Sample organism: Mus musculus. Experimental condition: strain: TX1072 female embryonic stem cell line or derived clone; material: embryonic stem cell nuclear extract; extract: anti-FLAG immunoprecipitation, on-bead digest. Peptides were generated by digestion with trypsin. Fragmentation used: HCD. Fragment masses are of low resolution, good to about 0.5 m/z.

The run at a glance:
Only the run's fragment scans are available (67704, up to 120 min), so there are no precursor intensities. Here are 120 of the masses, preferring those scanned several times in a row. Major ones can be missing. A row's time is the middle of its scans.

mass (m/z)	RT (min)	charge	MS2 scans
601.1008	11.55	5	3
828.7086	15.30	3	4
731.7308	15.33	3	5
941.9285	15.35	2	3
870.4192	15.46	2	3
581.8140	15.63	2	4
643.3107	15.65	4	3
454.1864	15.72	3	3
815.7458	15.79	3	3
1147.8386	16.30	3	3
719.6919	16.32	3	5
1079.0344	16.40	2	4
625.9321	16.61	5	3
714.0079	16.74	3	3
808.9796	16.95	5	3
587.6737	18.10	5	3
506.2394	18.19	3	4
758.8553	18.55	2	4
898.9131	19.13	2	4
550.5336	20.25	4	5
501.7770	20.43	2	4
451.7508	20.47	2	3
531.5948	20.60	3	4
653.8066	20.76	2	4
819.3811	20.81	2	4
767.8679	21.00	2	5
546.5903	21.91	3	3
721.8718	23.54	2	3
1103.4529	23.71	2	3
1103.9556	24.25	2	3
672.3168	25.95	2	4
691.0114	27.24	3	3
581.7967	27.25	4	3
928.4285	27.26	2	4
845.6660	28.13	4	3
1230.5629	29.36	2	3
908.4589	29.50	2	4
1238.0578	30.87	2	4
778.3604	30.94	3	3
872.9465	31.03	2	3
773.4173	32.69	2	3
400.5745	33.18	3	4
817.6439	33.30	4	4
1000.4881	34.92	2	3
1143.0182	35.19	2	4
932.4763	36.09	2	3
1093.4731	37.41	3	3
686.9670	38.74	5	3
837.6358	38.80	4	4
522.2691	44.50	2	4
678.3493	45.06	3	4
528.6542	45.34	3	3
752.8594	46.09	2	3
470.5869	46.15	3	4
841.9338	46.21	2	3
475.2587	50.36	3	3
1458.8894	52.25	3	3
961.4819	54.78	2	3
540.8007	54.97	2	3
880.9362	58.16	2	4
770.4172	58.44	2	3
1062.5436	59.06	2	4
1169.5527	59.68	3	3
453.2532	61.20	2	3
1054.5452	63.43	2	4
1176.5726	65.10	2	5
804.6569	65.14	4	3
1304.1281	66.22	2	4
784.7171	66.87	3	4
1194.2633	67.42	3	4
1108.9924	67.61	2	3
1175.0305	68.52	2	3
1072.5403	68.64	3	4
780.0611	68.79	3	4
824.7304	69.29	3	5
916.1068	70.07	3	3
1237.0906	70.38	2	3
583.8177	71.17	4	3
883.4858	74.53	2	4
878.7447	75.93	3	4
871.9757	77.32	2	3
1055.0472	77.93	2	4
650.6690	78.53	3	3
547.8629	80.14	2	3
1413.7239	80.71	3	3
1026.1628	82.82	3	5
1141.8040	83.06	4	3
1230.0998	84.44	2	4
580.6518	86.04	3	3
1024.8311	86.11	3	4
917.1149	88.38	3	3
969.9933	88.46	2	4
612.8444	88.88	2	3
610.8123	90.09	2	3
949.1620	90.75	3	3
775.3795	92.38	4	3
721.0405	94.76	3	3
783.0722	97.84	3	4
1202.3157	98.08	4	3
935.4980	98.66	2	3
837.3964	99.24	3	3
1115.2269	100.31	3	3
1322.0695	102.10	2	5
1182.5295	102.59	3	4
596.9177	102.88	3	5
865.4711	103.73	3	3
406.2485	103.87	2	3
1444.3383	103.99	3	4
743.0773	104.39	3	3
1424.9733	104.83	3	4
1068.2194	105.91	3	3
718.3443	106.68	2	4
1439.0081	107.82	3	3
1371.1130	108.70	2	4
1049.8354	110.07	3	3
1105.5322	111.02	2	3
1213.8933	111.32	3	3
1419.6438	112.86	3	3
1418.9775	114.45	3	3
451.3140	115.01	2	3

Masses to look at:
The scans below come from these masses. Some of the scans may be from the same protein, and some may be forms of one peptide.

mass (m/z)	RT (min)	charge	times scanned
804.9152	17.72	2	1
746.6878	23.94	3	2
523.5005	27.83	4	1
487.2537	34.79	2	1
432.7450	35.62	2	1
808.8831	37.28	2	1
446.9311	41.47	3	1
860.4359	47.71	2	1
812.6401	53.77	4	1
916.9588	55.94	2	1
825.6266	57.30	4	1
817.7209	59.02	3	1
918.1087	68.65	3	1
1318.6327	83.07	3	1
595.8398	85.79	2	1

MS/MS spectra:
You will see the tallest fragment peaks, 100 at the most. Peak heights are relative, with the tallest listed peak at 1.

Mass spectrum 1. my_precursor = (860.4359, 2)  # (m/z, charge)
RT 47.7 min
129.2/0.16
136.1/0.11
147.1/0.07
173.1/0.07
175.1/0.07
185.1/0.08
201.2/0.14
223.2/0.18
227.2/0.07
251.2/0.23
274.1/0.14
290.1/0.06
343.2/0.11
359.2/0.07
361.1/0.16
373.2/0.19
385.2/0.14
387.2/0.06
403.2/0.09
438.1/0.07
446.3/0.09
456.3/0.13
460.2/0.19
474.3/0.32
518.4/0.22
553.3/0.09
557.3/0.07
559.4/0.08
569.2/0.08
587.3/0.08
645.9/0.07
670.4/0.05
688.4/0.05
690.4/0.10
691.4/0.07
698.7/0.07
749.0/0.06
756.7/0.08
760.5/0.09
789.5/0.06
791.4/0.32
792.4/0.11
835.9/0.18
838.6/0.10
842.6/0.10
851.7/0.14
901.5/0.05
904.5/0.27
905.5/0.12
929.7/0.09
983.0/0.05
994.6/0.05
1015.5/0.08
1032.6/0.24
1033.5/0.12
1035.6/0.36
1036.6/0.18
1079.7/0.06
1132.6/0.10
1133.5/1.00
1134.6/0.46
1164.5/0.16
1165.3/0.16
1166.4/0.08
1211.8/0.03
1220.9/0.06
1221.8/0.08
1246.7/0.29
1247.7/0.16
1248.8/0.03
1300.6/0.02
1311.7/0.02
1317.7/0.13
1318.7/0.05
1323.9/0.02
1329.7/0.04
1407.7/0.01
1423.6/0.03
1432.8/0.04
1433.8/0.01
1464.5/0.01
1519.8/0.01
Interpreted peaks: 147.1 = y1 +K | 373.2 = y3 +PE | 460.2 = y4 +S | 690.4 = y6 +TE | 791.4 = y7 +T | 904.5 = y8 +I | 1032.6 = y9 +Q | 1133.5 = y10 +T | 1246.7 = y11 +I | 1317.7 = y12 +A | 1432.8 = y13 +D | 1519.8 = y14 +S | 760.5 = y14++ | 201.2 = b2 +LS | 403.2 = b4 +SD | 474.3 = b5 +A | 587.3 = b6 +I | 688.4 = b7 +T | 929.7 = b9 +QI | 129.2 = y1-H2O | 1015.5 = y9-NH3 | 1300.6 = y12-NH3 | 385.2 = b4-H2O | 456.3 = b5-H2O | 569.2 = b6-H2O | 670.4 = b7-H2O | 1329.7 = b13-H2O | 173.1 = a2 | 446.3 = a5 | 559.4 = a6 | 901.5 = a9 | 851.7 = p-H2O++ | 792.4 = y7 iso1 | 905.5 = y8 iso1 | 1033.5 = y9 iso1 | 1134.6 = y10 iso1 | 1247.7 = y11 iso1 | 1318.7 = y12 iso1 | 1433.8 = y13 iso1
What it could be: {"LSSDAITQITTESPEK": "secure, 99%"}
Protein: Centrosome-associated protein ALMS1 (Alms1, Q8K4E0)

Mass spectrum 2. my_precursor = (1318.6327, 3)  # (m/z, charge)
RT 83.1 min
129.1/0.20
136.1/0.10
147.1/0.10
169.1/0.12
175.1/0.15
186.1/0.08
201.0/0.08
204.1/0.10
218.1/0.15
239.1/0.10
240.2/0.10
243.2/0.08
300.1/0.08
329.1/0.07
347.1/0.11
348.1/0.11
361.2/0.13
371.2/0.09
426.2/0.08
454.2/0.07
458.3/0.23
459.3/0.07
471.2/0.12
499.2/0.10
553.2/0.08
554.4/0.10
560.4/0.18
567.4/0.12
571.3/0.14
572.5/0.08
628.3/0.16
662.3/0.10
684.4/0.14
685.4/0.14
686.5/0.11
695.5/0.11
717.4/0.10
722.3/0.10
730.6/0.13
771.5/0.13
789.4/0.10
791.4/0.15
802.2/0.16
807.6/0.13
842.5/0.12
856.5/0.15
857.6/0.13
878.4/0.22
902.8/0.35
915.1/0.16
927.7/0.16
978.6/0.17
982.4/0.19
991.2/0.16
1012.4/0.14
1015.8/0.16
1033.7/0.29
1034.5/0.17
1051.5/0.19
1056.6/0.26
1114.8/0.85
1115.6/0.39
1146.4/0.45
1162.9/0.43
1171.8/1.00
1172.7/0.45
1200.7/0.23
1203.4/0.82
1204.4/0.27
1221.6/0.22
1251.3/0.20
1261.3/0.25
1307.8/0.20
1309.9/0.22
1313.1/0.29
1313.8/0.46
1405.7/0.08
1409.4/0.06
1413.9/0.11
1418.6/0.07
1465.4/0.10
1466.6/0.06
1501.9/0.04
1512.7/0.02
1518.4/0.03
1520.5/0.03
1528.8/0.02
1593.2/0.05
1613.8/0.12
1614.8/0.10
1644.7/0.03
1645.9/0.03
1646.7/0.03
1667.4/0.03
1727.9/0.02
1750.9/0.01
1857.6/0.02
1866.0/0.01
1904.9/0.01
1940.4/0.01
Interpreted peaks: 147.1 = y1 +K | 218.1 = y2 +A | 347.1 = y3 +E | 560.4 = y5 +NV | 1613.8 = y14 | 371.2 = b3 +KQN | 186.1 = b3++ | 458.3 = b4 +S | 571.3 = b5 +L | 684.4 = b6 +L | 771.5 = b7 +S | 1200.7 = b11 | 982.4 = b17++ | 1114.8 = b19++ +QH | 856.5 = b22+++ +IPQ | 1203.4 = b31+++ | 239.1 = b2-H2O | 553.2 = b5-H2O | 554.4 = b5-NH3 | 129.1 = b2++ or y1-H2O | 807.6 = y14++ or b21-H2O+++ | 136.1 = imm. Y | 459.3 = b4 iso1 | 1614.8 = y14 iso1
What it could be: {"KQNSLLSEGQDYELEEVQHIPQSYFSNMVNVEAK": "probable, 90%"}
Protein: Centrosome-associated protein ALMS1 (Alms1, Q8K4E0)

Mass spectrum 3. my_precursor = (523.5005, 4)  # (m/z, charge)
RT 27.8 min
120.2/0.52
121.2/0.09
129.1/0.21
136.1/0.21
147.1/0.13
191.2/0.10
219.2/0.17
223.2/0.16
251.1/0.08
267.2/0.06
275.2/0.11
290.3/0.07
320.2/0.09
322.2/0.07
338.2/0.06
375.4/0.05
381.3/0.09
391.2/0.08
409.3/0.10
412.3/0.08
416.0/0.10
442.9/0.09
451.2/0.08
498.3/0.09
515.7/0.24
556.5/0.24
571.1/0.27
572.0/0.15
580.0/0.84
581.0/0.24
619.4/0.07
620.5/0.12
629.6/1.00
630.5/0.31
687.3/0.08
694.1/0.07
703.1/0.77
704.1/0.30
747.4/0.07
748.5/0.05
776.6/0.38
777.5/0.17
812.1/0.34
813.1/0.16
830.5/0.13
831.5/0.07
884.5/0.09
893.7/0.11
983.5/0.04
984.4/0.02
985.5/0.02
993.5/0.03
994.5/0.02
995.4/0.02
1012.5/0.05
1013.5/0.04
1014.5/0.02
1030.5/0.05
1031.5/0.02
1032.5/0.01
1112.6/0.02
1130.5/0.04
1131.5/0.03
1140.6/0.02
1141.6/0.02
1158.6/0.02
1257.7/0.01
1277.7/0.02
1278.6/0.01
Interpreted peaks: 147.1 = y1 +K | 275.2 = y2 +K | 412.3 = y3 +H | 1030.5 = y8 | 515.7 = y8++ | 1158.6 = y9 +Q | 580.0 = y9++ | 1257.7 = y10 +V | 629.6 = y10++ | 703.1 = y11++ +F | 776.6 = y12++ +F | 812.1 = y13++ +A | 893.7 = y14++ +Y | 219.2 = b2 +MS | 687.3 = b6 | 129.1 = y1-H2O | 1012.5 = y8-H2O | 1141.6 = y9-NH3 | 620.5 = y10-H2O++ | 694.1 = y11-H2O++ | 884.5 = y14-H2O++ | 451.2 = b4-H2O | 191.2 = a2 | 120.2 = imm. F | 136.1 = imm. Y | 1013.5 = y8-H2O iso1 | 1031.5 = y8 iso1
What it could be: {"MSSYAFFVQTCREEHKK": "secure, 99%"}
Protein: High mobility group protein B1 (Hmgb1, P63158) (or a close relative)

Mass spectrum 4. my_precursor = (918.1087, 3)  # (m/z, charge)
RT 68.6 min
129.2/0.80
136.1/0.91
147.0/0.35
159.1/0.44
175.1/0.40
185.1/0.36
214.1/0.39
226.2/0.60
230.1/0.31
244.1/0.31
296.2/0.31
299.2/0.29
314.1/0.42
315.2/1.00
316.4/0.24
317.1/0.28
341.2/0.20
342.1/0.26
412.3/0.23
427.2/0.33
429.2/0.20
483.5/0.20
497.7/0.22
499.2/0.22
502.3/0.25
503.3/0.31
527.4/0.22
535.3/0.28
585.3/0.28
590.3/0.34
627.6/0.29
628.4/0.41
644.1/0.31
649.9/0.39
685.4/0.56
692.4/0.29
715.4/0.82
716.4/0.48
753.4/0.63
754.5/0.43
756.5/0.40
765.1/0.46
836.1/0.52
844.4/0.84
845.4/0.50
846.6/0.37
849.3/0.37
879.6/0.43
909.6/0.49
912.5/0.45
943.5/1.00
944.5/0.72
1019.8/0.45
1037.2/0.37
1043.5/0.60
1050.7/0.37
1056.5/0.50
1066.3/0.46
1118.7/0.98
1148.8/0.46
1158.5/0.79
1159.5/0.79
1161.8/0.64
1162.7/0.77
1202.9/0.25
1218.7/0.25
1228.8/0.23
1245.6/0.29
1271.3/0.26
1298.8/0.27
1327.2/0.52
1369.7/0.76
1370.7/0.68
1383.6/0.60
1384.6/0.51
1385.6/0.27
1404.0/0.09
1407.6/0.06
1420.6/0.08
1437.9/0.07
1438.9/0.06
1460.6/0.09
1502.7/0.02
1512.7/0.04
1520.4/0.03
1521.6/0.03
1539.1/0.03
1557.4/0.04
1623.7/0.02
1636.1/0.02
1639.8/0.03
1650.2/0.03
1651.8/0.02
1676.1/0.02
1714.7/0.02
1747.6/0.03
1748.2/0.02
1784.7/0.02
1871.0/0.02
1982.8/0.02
Interpreted peaks: 147.0 = y1 +K | 315.2 = y3 +PA | 715.4 = y7 | 844.4 = y8 +E | 943.5 = y9 +V | 1056.5 = y10 +L | 1369.7 = y13 +PSE | 685.4 = y13++ | 1298.8 = y24++ | 214.1 = b3 +GVG | 912.5 = b9 | 1043.5 = b10 +M | 1158.5 = b11 +D | 628.4 = b12++ +P | 1383.6 = b13 +Q | 692.4 = b13++ | 849.3 = b16++ +PSE | 1019.8 = b19++ +LVE | 1118.7 = b21++ +PT | 499.2 = y5-H2O | 317.1 = a4 | 129.2 = a2 or y1-H2O | 136.1 = imm. Y | 716.4 = y7 iso1 | 845.4 = y8 iso1 | 944.5 = y9 iso1 | 1370.7 = y13 iso1 | 1384.6 = b13 iso1
What it could be: {"GVGMPVHAYMDPQPSELVEPTCVPAK": "secure, 98%"}
Protein: Centrosome-associated protein ALMS1 (Alms1, Q8K4E0)

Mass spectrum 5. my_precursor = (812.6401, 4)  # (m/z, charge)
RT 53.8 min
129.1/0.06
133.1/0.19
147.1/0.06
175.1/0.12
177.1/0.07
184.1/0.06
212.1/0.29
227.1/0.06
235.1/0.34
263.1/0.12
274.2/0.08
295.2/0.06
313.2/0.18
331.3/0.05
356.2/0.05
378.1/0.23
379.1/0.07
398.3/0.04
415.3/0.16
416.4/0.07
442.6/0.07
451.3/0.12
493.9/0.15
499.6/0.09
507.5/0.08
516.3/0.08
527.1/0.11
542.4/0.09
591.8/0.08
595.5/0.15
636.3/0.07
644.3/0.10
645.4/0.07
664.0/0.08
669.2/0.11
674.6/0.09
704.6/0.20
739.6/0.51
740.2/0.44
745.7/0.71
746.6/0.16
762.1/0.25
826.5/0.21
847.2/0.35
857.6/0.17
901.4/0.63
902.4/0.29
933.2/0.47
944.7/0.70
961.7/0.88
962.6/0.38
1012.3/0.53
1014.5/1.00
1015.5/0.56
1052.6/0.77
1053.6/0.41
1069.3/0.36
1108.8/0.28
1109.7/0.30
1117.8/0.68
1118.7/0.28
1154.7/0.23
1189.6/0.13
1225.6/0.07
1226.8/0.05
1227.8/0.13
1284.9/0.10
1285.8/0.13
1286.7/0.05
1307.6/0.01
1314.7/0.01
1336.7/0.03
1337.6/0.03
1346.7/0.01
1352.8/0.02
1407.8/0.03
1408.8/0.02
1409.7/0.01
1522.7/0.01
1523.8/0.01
Interpreted peaks: 274.2 = y2 +VR | 826.5 = y7 | 1052.6 = y9 +PE | 527.1 = y9++ | 1189.6 = y10 +H | 595.5 = y10++ | 1336.7 = y11 +F | 1407.8 = y12 +A | 704.6 = y12++ | 1522.7 = y13 +D | 762.1 = y13++ | 847.2 = y15++ +AV | 933.2 = y17++ +GD | 961.7 = y18++ +G | 1012.3 = y19++ +T | 1069.3 = y20++ +N | 1117.8 = y21++ +P | 745.7 = y21+++ | 516.3 = b5 | 644.3 = b6 +Q | 901.4 = b8 +QE | 451.3 = b8++ | 1014.5 = b9 +L | 1225.6 = b11 +PN | 664.0 = b12++ +T | 147.1 = a2 | 175.1 = y1 or b2 | 669.2 = y11++ or y19-H2O+++ | 902.4 = b8 iso1 | 1015.5 = b9 iso1 | 1053.6 = y9 iso1 | 1226.8 = b11 iso1 | 1408.8 = y12 iso1 | 1523.8 = y13 iso1
What it could be: {"SSGFHQQELPNTGGDAVDAFHPEPVVQEVR": "secure, 99%"}
Protein: Centrosome-associated protein ALMS1 (Alms1, Q8K4E0)

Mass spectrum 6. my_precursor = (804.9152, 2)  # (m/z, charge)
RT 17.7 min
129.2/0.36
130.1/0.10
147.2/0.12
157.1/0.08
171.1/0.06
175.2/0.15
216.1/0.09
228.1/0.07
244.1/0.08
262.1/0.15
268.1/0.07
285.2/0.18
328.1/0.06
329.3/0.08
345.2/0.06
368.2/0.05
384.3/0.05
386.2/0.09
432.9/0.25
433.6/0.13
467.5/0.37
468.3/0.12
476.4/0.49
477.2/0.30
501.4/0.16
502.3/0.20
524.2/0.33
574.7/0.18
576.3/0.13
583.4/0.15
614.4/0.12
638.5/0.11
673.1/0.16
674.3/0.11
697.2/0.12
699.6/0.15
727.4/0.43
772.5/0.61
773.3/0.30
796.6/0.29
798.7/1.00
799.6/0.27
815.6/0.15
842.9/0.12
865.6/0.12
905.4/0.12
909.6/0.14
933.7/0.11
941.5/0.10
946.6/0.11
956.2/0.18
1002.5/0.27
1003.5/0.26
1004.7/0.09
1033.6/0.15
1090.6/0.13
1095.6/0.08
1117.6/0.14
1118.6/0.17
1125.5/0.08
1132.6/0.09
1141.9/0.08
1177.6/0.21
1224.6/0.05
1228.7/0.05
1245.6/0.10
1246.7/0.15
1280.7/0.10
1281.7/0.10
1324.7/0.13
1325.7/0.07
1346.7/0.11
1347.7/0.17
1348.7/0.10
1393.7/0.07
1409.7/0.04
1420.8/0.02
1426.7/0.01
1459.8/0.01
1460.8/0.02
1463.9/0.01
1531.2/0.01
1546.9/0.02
Interpreted peaks: 147.2 = y1 +K | 262.1 = y2 +D | 905.4 = y8 | 1090.6 = y10 +GK | 1177.6 = y11 +S | 1324.7 = y12 +F | 157.1 = b2 +GV | 285.2 = b3 +Q | 1132.6 = b11 | 1347.7 = b13 +SQ | 244.1 = y2-H2O | 268.1 = b3-NH3 | 501.4 = b5-H2O | 502.3 = b5-NH3 | 129.2 = a2 | 576.3 = y5 or b6 | 1033.6 = y9 or b10 | 1325.7 = y12 iso1 | 1348.7 = b13 iso1
What it could be: {"GVQFSGKDTIVSQDK": "secure, 99%"}
Protein: Centrosome-associated protein ALMS1 (Alms1, Q8K4E0)

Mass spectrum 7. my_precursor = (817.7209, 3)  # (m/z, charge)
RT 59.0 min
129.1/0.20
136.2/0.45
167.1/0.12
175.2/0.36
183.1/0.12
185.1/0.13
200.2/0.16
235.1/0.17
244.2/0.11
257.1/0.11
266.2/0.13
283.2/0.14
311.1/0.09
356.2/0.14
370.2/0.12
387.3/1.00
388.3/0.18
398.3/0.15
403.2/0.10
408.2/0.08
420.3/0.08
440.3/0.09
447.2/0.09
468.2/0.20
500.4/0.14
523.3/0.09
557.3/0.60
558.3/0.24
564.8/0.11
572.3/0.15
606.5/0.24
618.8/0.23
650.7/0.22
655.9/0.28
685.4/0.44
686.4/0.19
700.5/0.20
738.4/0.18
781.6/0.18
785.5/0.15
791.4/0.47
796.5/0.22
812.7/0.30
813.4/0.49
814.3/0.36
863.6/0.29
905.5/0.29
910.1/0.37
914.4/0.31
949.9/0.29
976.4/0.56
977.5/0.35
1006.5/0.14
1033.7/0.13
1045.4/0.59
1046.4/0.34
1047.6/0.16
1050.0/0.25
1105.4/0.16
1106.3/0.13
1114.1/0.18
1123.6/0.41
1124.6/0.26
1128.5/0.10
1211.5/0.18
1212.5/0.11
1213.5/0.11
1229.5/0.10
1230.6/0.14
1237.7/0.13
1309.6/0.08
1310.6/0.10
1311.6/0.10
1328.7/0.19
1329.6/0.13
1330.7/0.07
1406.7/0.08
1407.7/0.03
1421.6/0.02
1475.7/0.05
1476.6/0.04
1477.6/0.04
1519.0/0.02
Interpreted peaks: 175.2 = y1 +R | 387.3 = y3 +PD | 500.4 = y4 +L | 557.3 = y5 +G | 685.4 = y6 +Q | 813.4 = y7 +Q | 976.4 = y8 +Y | 1123.6 = y9 +F | 1309.6 = y11 +SV | 1406.7 = y12 +P | 244.2 = b3 +SGV | 468.2 = b5 +SH | 283.2 = b6++ +P | 785.5 = b8 +YG | 914.4 = b9 +E | 1045.4 = b10 +M | 523.3 = b10++ | 1229.5 = b12 +PS | 1328.7 = b13 +V | 1475.7 = b14 +F | 738.4 = b14++ | 370.2 = y3-NH3 | 1211.5 = b12-H2O | 606.5 = b12-H2O++ | 1310.6 = b13-H2O | 440.3 = a5 | 136.2 = imm. Y | 388.3 = y3 iso1 | 558.3 = y5 iso1 | 686.4 = y6 iso1 | 977.5 = y8 iso1 | 1046.4 = b10 iso1 | 1124.6 = y9 iso1 | 1212.5 = b12-H2O iso1 | 1311.6 = b13-H2O iso1 | 1329.6 = b13 iso1 | 1407.7 = y12 iso1 | 1476.6 = b14 iso1
What it could be: {"SGVSHPYGEMPSVFYQQGLPDR": "secure, 99%"}
Protein: Centrosome-associated protein ALMS1 (Alms1, Q8K4E0)

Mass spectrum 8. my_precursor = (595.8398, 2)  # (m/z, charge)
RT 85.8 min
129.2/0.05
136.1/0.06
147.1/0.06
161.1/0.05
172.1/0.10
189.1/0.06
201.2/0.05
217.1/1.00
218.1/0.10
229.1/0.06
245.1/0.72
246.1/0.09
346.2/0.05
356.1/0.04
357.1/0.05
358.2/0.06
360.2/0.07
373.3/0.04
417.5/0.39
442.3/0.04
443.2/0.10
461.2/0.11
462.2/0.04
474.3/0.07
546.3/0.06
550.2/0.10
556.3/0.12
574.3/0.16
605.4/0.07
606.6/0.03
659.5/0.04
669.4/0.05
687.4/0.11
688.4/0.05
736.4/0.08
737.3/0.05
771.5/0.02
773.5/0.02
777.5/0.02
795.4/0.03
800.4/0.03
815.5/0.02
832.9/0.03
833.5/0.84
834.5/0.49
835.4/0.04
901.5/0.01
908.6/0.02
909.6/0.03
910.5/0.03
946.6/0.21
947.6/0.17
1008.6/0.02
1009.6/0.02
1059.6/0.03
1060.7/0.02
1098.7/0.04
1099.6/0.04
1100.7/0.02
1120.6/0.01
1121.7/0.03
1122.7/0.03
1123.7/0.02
Interpreted peaks: 147.1 = y1 +K | 373.3 = y3 +II | 474.3 = y4 +T | 605.4 = y5 +M | 736.4 = y6 +M | 833.5 = y7 +P | 417.5 = y7++ | 946.6 = y8 +I | 1059.6 = y9 +I | 245.1 = b2 +MI | 358.2 = b3 +I | 129.2 = y1-H2O | 815.5 = y7-H2O | 800.4 = b7-H2O | 217.1 = a2 | 737.3 = y6 iso1 | 834.5 = y7 iso1 | 1060.7 = y9 iso1
What it could be: {"MIIPMMTIIK": "secure, 99%"}
Protein: Centrosome-associated protein ALMS1 (Alms1, Q8K4E0)

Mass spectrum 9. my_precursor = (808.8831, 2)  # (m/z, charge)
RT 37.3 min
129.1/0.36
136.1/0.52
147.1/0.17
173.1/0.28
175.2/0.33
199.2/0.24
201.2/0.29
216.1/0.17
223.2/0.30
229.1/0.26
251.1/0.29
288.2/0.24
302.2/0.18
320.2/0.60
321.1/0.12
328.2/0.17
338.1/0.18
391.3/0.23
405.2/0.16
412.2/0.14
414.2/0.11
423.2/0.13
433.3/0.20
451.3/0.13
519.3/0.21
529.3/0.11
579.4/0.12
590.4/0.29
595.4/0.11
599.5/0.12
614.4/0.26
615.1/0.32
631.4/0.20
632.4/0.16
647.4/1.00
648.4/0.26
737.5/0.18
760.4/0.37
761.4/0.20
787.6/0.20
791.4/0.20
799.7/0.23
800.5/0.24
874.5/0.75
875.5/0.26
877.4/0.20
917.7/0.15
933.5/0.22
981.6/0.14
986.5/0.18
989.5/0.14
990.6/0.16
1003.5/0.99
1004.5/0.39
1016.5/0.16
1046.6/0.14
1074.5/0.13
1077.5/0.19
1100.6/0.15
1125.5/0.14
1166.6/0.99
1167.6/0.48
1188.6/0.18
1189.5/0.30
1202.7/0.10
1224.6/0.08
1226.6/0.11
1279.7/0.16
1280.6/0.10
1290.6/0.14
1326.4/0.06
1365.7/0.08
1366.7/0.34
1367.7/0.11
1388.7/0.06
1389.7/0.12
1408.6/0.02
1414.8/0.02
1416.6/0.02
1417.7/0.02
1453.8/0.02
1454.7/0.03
Interpreted peaks: 175.2 = y1 +R | 391.3 = y3 +SE | 519.3 = y4 +Q | 590.4 = y5 +A | 647.4 = y6 +G | 760.4 = y7 +L | 874.5 = y8 +N | 1003.5 = y9 +E | 1166.6 = y10 +Y | 1279.7 = y11 +L | 1366.7 = y12 +S | 1453.8 = y13 +S | 251.1 = b2 +YS | 338.1 = b3 +S | 451.3 = b4 +L | 614.4 = b5 +Y | 1226.6 = b11 | 986.5 = y9-NH3 | 320.2 = b3-H2O | 433.3 = b4-H2O | 223.2 = a2 | 423.2 = a4 | 1414.8 = a13 | 648.4 = y6 iso1 | 761.4 = y7 iso1 | 875.5 = y8 iso1 | 1004.5 = y9 iso1 | 1167.6 = y10 iso1 | 1280.6 = y11 iso1 | 1367.7 = y12 iso1
What it could be: {"YSSLYENLGAQSER": "secure, 99%"}
Protein: Centrosome-associated protein ALMS1 (Alms1, Q8K4E0)

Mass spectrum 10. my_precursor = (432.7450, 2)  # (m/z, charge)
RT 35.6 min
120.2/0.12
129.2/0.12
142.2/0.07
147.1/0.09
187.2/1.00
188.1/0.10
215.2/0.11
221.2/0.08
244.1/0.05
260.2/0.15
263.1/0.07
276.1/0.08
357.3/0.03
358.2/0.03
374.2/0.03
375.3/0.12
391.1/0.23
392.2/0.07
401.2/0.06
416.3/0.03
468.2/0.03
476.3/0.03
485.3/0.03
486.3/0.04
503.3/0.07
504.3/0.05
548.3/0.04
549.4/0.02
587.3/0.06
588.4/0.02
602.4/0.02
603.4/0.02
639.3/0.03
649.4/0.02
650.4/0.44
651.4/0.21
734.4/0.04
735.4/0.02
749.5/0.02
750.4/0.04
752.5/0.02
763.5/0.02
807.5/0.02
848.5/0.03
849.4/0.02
Interpreted peaks: 147.1 = y1 +K | 260.2 = y2 +L | 375.3 = y3 +D | 503.3 = y4 +Q | 650.4 = y5 +F | 763.5 = y6 +I | 215.2 = b2 +TI | 129.2 = y1-H2O | 357.3 = y3-H2O | 485.3 = y4-H2O | 486.3 = y4-NH3 | 587.3 = b5-H2O | 187.2 = a2 | 120.2 = imm. F | 588.4 = b5-H2O iso1 | 651.4 = y5 iso1
What it could be: {"TIFQDLK": "secure, 99%"}
Protein: Centrosome-associated protein ALMS1 (Alms1, Q8K4E0)

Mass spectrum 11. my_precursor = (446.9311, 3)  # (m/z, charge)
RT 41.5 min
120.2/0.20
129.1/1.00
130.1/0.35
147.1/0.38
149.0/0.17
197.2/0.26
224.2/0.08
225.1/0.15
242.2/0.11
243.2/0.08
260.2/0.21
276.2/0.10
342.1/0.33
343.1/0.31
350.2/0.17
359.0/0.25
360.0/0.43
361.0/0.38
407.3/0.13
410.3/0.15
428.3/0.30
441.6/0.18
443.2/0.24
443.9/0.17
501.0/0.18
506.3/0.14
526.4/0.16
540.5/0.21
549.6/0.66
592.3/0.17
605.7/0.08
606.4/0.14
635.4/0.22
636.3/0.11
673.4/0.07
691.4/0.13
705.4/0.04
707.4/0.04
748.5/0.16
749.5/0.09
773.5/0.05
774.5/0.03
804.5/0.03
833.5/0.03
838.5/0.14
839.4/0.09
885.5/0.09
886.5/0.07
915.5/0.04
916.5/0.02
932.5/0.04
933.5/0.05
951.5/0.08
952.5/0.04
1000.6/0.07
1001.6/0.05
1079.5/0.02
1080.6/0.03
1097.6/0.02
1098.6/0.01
Interpreted peaks: 147.1 = y1 +K | 260.2 = y2 +L | 407.3 = y3 +F | 506.3 = y4 +V | 635.4 = y5 +E | 748.5 = y6 +I | 885.5 = y7 +H | 443.2 = y7++ | 1000.6 = y8 +D | 501.0 = y8++ | 1097.6 = y9 +P | 549.6 = y9++ | 605.7 = y10++ +L | 242.2 = b2 +KL | 833.5 = b7 | 932.5 = b8 +V | 1079.5 = b9 +F | 129.1 = y1-H2O | 1080.6 = y9-NH3 | 224.2 = b2-H2O | 225.1 = b2-NH3 | 915.5 = b8-NH3 | 540.5 = b9++ or y9-H2O++ | 120.2 = imm. F | 636.3 = y5 iso1 | 749.5 = y6 iso1 | 886.5 = y7 iso1 | 916.5 = b8-NH3 iso1 | 1001.6 = y8 iso1 | 1098.6 = y9 iso1
What it could be: {"KLPDHIEVFLK": "secure, 99%"}
Protein: Centrosome-associated protein ALMS1 (Alms1, Q8K4E0)

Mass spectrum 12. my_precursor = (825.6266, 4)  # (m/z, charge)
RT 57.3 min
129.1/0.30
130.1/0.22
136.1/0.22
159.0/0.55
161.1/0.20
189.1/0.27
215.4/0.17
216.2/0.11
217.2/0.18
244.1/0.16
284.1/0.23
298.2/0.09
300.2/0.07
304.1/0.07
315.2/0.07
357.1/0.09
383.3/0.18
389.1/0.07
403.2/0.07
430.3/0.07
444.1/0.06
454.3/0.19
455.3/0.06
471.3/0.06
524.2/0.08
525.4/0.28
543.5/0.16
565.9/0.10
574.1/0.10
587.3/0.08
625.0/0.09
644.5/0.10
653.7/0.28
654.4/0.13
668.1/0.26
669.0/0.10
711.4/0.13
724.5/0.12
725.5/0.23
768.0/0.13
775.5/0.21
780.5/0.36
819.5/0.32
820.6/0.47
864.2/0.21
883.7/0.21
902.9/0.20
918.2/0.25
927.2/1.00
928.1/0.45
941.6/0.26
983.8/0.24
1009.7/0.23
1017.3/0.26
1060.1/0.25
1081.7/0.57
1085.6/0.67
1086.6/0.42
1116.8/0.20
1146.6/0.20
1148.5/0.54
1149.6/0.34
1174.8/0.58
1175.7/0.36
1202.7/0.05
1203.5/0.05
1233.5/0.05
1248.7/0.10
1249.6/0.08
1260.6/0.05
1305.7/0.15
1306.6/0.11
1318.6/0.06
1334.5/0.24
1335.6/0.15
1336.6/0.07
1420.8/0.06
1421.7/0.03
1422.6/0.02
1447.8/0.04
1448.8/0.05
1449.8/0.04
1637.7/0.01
Interpreted peaks: 383.3 = y3 +HVK | 454.3 = y4 +A | 525.4 = y5 +A | 725.5 = y7 +SL | 941.6 = y9 +TD | 471.3 = y9++ | 1085.6 = y11 +GS | 543.5 = y11++ | 1248.7 = y12 +Y | 625.0 = y12++ | 1305.7 = y13 +G | 1420.8 = y14 +D | 775.5 = y15++ +E | 883.7 = y17++ +ES | 927.2 = y18++ +S | 983.8 = y19++ +L | 189.1 = b2 +TS | 403.2 = b4 +IT | 1148.5 = b10 | 1334.5 = b11 +W | 668.1 = b11++ | 1447.8 = b12 +L | 724.5 = b12++ | 768.0 = b13++ +S | 129.1 = y1-H2O | 284.1 = b3-H2O | 587.3 = b6-H2O | 161.1 = a2 | 136.1 = imm. Y | 159.0 = imm. W | 455.3 = y4 iso1 | 1086.6 = y11 iso1 | 1149.6 = b10 iso1 | 1249.6 = y12 iso1 | 1335.6 = b11 iso1 | 1421.7 = y14 iso1
What it could be: {"TSITDSREEEWLSESEDGYGSTDSLAAHVK": "secure, 99%"}
Protein: Centrosome-associated protein ALMS1 (Alms1, Q8K4E0)

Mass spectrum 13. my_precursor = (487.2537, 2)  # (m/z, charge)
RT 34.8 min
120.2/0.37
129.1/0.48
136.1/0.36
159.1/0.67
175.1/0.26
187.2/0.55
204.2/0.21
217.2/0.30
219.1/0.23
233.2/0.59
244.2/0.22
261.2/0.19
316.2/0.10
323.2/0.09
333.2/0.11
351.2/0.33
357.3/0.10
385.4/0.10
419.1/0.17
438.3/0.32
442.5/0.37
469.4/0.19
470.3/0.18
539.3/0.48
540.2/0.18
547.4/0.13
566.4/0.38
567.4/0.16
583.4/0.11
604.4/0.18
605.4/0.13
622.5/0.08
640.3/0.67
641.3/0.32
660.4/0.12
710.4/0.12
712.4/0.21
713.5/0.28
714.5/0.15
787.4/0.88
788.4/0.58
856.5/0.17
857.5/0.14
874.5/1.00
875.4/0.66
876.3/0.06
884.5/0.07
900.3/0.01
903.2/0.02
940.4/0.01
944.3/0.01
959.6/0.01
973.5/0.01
Interpreted peaks: 204.2 = y2 +GK | 351.2 = y3 +F | 438.3 = y4 +S | 539.3 = y5 +T | 640.3 = y6 +T | 787.4 = y7 +F | 874.5 = y8 +S | 187.2 = b2 +VS | 129.1 = y1-H2O | 333.2 = y3-H2O | 261.2 = y5-H2O++ | 622.5 = y6-H2O | 385.4 = y7-H2O++ | 856.5 = y8-H2O | 316.2 = b3-H2O | 159.1 = a2 | 120.2 = imm. F | 540.2 = y5 iso1 | 641.3 = y6 iso1 | 788.4 = y7 iso1 | 875.4 = y8 iso1
What it could be: {"VSFTTSFGK": "secure, 99%"}
Protein: Centrosome-associated protein ALMS1 (Alms1, Q8K4E0)

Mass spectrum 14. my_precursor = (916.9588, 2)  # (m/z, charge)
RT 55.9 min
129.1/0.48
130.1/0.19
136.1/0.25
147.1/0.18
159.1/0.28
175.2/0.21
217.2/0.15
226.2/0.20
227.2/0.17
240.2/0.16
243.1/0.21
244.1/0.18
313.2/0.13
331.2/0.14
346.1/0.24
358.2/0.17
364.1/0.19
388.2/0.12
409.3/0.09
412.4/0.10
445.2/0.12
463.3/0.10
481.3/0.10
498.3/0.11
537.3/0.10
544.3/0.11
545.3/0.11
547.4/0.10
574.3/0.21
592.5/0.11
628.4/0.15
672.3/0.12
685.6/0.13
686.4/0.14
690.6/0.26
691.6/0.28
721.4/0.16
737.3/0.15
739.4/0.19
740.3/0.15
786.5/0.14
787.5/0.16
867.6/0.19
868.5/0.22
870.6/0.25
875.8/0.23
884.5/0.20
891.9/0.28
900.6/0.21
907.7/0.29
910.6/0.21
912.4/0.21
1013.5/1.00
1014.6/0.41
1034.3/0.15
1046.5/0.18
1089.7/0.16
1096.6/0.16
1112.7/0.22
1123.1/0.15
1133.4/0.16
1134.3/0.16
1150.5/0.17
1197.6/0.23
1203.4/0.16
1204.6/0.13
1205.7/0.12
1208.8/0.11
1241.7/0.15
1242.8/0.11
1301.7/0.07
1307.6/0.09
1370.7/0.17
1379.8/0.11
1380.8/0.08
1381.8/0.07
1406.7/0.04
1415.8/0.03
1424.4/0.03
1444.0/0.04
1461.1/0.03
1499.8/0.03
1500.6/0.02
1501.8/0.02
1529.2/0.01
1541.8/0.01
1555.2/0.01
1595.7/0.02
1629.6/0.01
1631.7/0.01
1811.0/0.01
Interpreted peaks: 147.1 = y1 +K | 537.3 = y4 +YVQ | 1013.5 = y8 | 1112.7 = y9 +V | 1241.7 = y10 +E | 1370.7 = y11 +E | 217.2 = b2 +ES | 364.1 = b3 +F | 463.3 = b4 +V | 592.5 = b5 +E | 721.4 = b6 +E | 129.1 = y1-H2O | 346.1 = b3-H2O | 445.2 = b4-H2O | 574.3 = b5-H2O | 136.1 = imm. Y | 1014.6 = y8 iso1 | 1242.8 = y10 iso1
What it could be: {"ESFVEEVPHIEYVQK": "secure, 99%"}
Protein: Centrosome-associated protein ALMS1 (Alms1, Q8K4E0)

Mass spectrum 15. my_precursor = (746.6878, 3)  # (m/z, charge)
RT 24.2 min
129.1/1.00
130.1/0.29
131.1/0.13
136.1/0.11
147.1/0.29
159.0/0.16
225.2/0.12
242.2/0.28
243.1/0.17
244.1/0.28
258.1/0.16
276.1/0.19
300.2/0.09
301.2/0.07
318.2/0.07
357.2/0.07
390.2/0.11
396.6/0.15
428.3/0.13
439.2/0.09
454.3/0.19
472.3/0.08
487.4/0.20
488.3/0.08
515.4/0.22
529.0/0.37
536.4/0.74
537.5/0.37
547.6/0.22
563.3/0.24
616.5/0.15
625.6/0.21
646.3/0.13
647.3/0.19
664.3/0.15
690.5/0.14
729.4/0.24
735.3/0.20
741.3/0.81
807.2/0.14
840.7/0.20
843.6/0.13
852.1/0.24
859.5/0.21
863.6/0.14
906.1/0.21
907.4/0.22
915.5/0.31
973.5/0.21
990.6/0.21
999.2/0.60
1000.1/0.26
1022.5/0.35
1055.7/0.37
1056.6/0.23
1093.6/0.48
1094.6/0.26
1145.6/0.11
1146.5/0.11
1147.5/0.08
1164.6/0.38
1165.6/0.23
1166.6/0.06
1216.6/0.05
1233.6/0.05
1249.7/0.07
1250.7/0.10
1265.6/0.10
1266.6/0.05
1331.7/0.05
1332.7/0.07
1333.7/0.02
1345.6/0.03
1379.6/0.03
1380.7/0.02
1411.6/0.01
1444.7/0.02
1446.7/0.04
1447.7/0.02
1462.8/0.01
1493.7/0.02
Interpreted peaks: 147.1 = y1 +K | 276.1 = y2 +E | 439.2 = y3 +Y | 536.4 = y4 +P | 664.3 = y5 +Q | 396.6 = y6++ +K | 907.4 = y7 +D | 454.3 = y7++ | 1022.5 = y8 +D | 1093.6 = y9 +A | 547.6 = y9++ | 1164.6 = y10 +A | 1265.6 = y11 +T | 1379.6 = y12 +N | 690.5 = y12++ | 1493.7 = y13 +N | 840.7 = y14++ +W | 906.1 = y15++ +M | 999.2 = y17++ +GE | 1055.7 = y18++ +L | 242.2 = b2 +KL | 428.3 = b4 +GE | 859.5 = b7 +MWN | 973.5 = b8 +N | 487.4 = b8++ | 1145.6 = b10 +TA | 1216.6 = b11 +A | 1331.7 = b12 +D | 1446.7 = b13 +D | 852.1 = b15++ +KQ | 129.1 = y1-H2O | 258.1 = y2-H2O | 646.3 = y5-H2O | 225.2 = b2-NH3 | 529.0 = b9-H2O++ | 647.3 = y5-NH3 or y16+++ | 136.1 = imm. Y | 159.0 = imm. W | 1094.6 = y9 iso1 | 1165.6 = y10 iso1 | 1266.6 = y11 iso1 | 1380.7 = y12 iso1 | 1447.7 = b13 iso1
What it could be: {"KLGEMWNNTAADDKQPYEK": "secure, 99%"}
Protein: High mobility group protein B1 (Hmgb1, P63158)

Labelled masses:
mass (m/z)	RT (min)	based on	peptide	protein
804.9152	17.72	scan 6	GVQFSGKDTIVSQDK	Alms1
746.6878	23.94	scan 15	KLGEMWNNTAADDKQPYEK	Hmgb1
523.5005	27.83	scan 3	MSSYAFFVQTCREEHKK	Hmgb1 (or a close relative)
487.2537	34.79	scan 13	VSFTTSFGK	Alms1
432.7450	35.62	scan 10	TIFQDLK	Alms1
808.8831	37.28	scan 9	YSSLYENLGAQSER	Alms1
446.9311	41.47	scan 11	KLPDHIEVFLK	Alms1
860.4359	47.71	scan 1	LSSDAITQITTESPEK	Alms1
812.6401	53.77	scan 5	SSGFHQQELPNTGGDAVDAFHPEPVVQEVR	Alms1
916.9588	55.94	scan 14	ESFVEEVPHIEYVQK	Alms1
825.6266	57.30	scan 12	TSITDSREEEWLSESEDGYGSTDSLAAHVK	Alms1
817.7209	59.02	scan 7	SGVSHPYGEMPSVFYQQGLPDR	Alms1
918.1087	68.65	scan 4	GVGMPVHAYMDPQPSELVEPTCVPAK	Alms1
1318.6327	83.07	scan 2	KQNSLLSEGQDYELEEVQHIPQSYFSNMVNVEAK	Alms1
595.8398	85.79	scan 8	MIIPMMTIIK	Alms1

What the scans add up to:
- Scans 1, 2, 4, 5, 6, 7, 8, 9, 10, 11, 12, 13 and 14: 13 peptides of Centrosome-associated protein ALMS1 (Alms1, Q8K4E0). These scans cover residues 340-353, 624-645, 1077-1087, 1110-1139, 1479-1493, 1562-1571, 1611-1640, 1823-1848, 1988-2002, 2118-2151, 2270-2276 and 2320-2344 of its 3251 residues.
- Scans 3 and 15: 2 peptides of High mobility group protein B1 (Hmgb1, P63158). These scans cover residues 13-29 and 128-146 of its 215 residues. 1 of the peptides could also come from a close relative.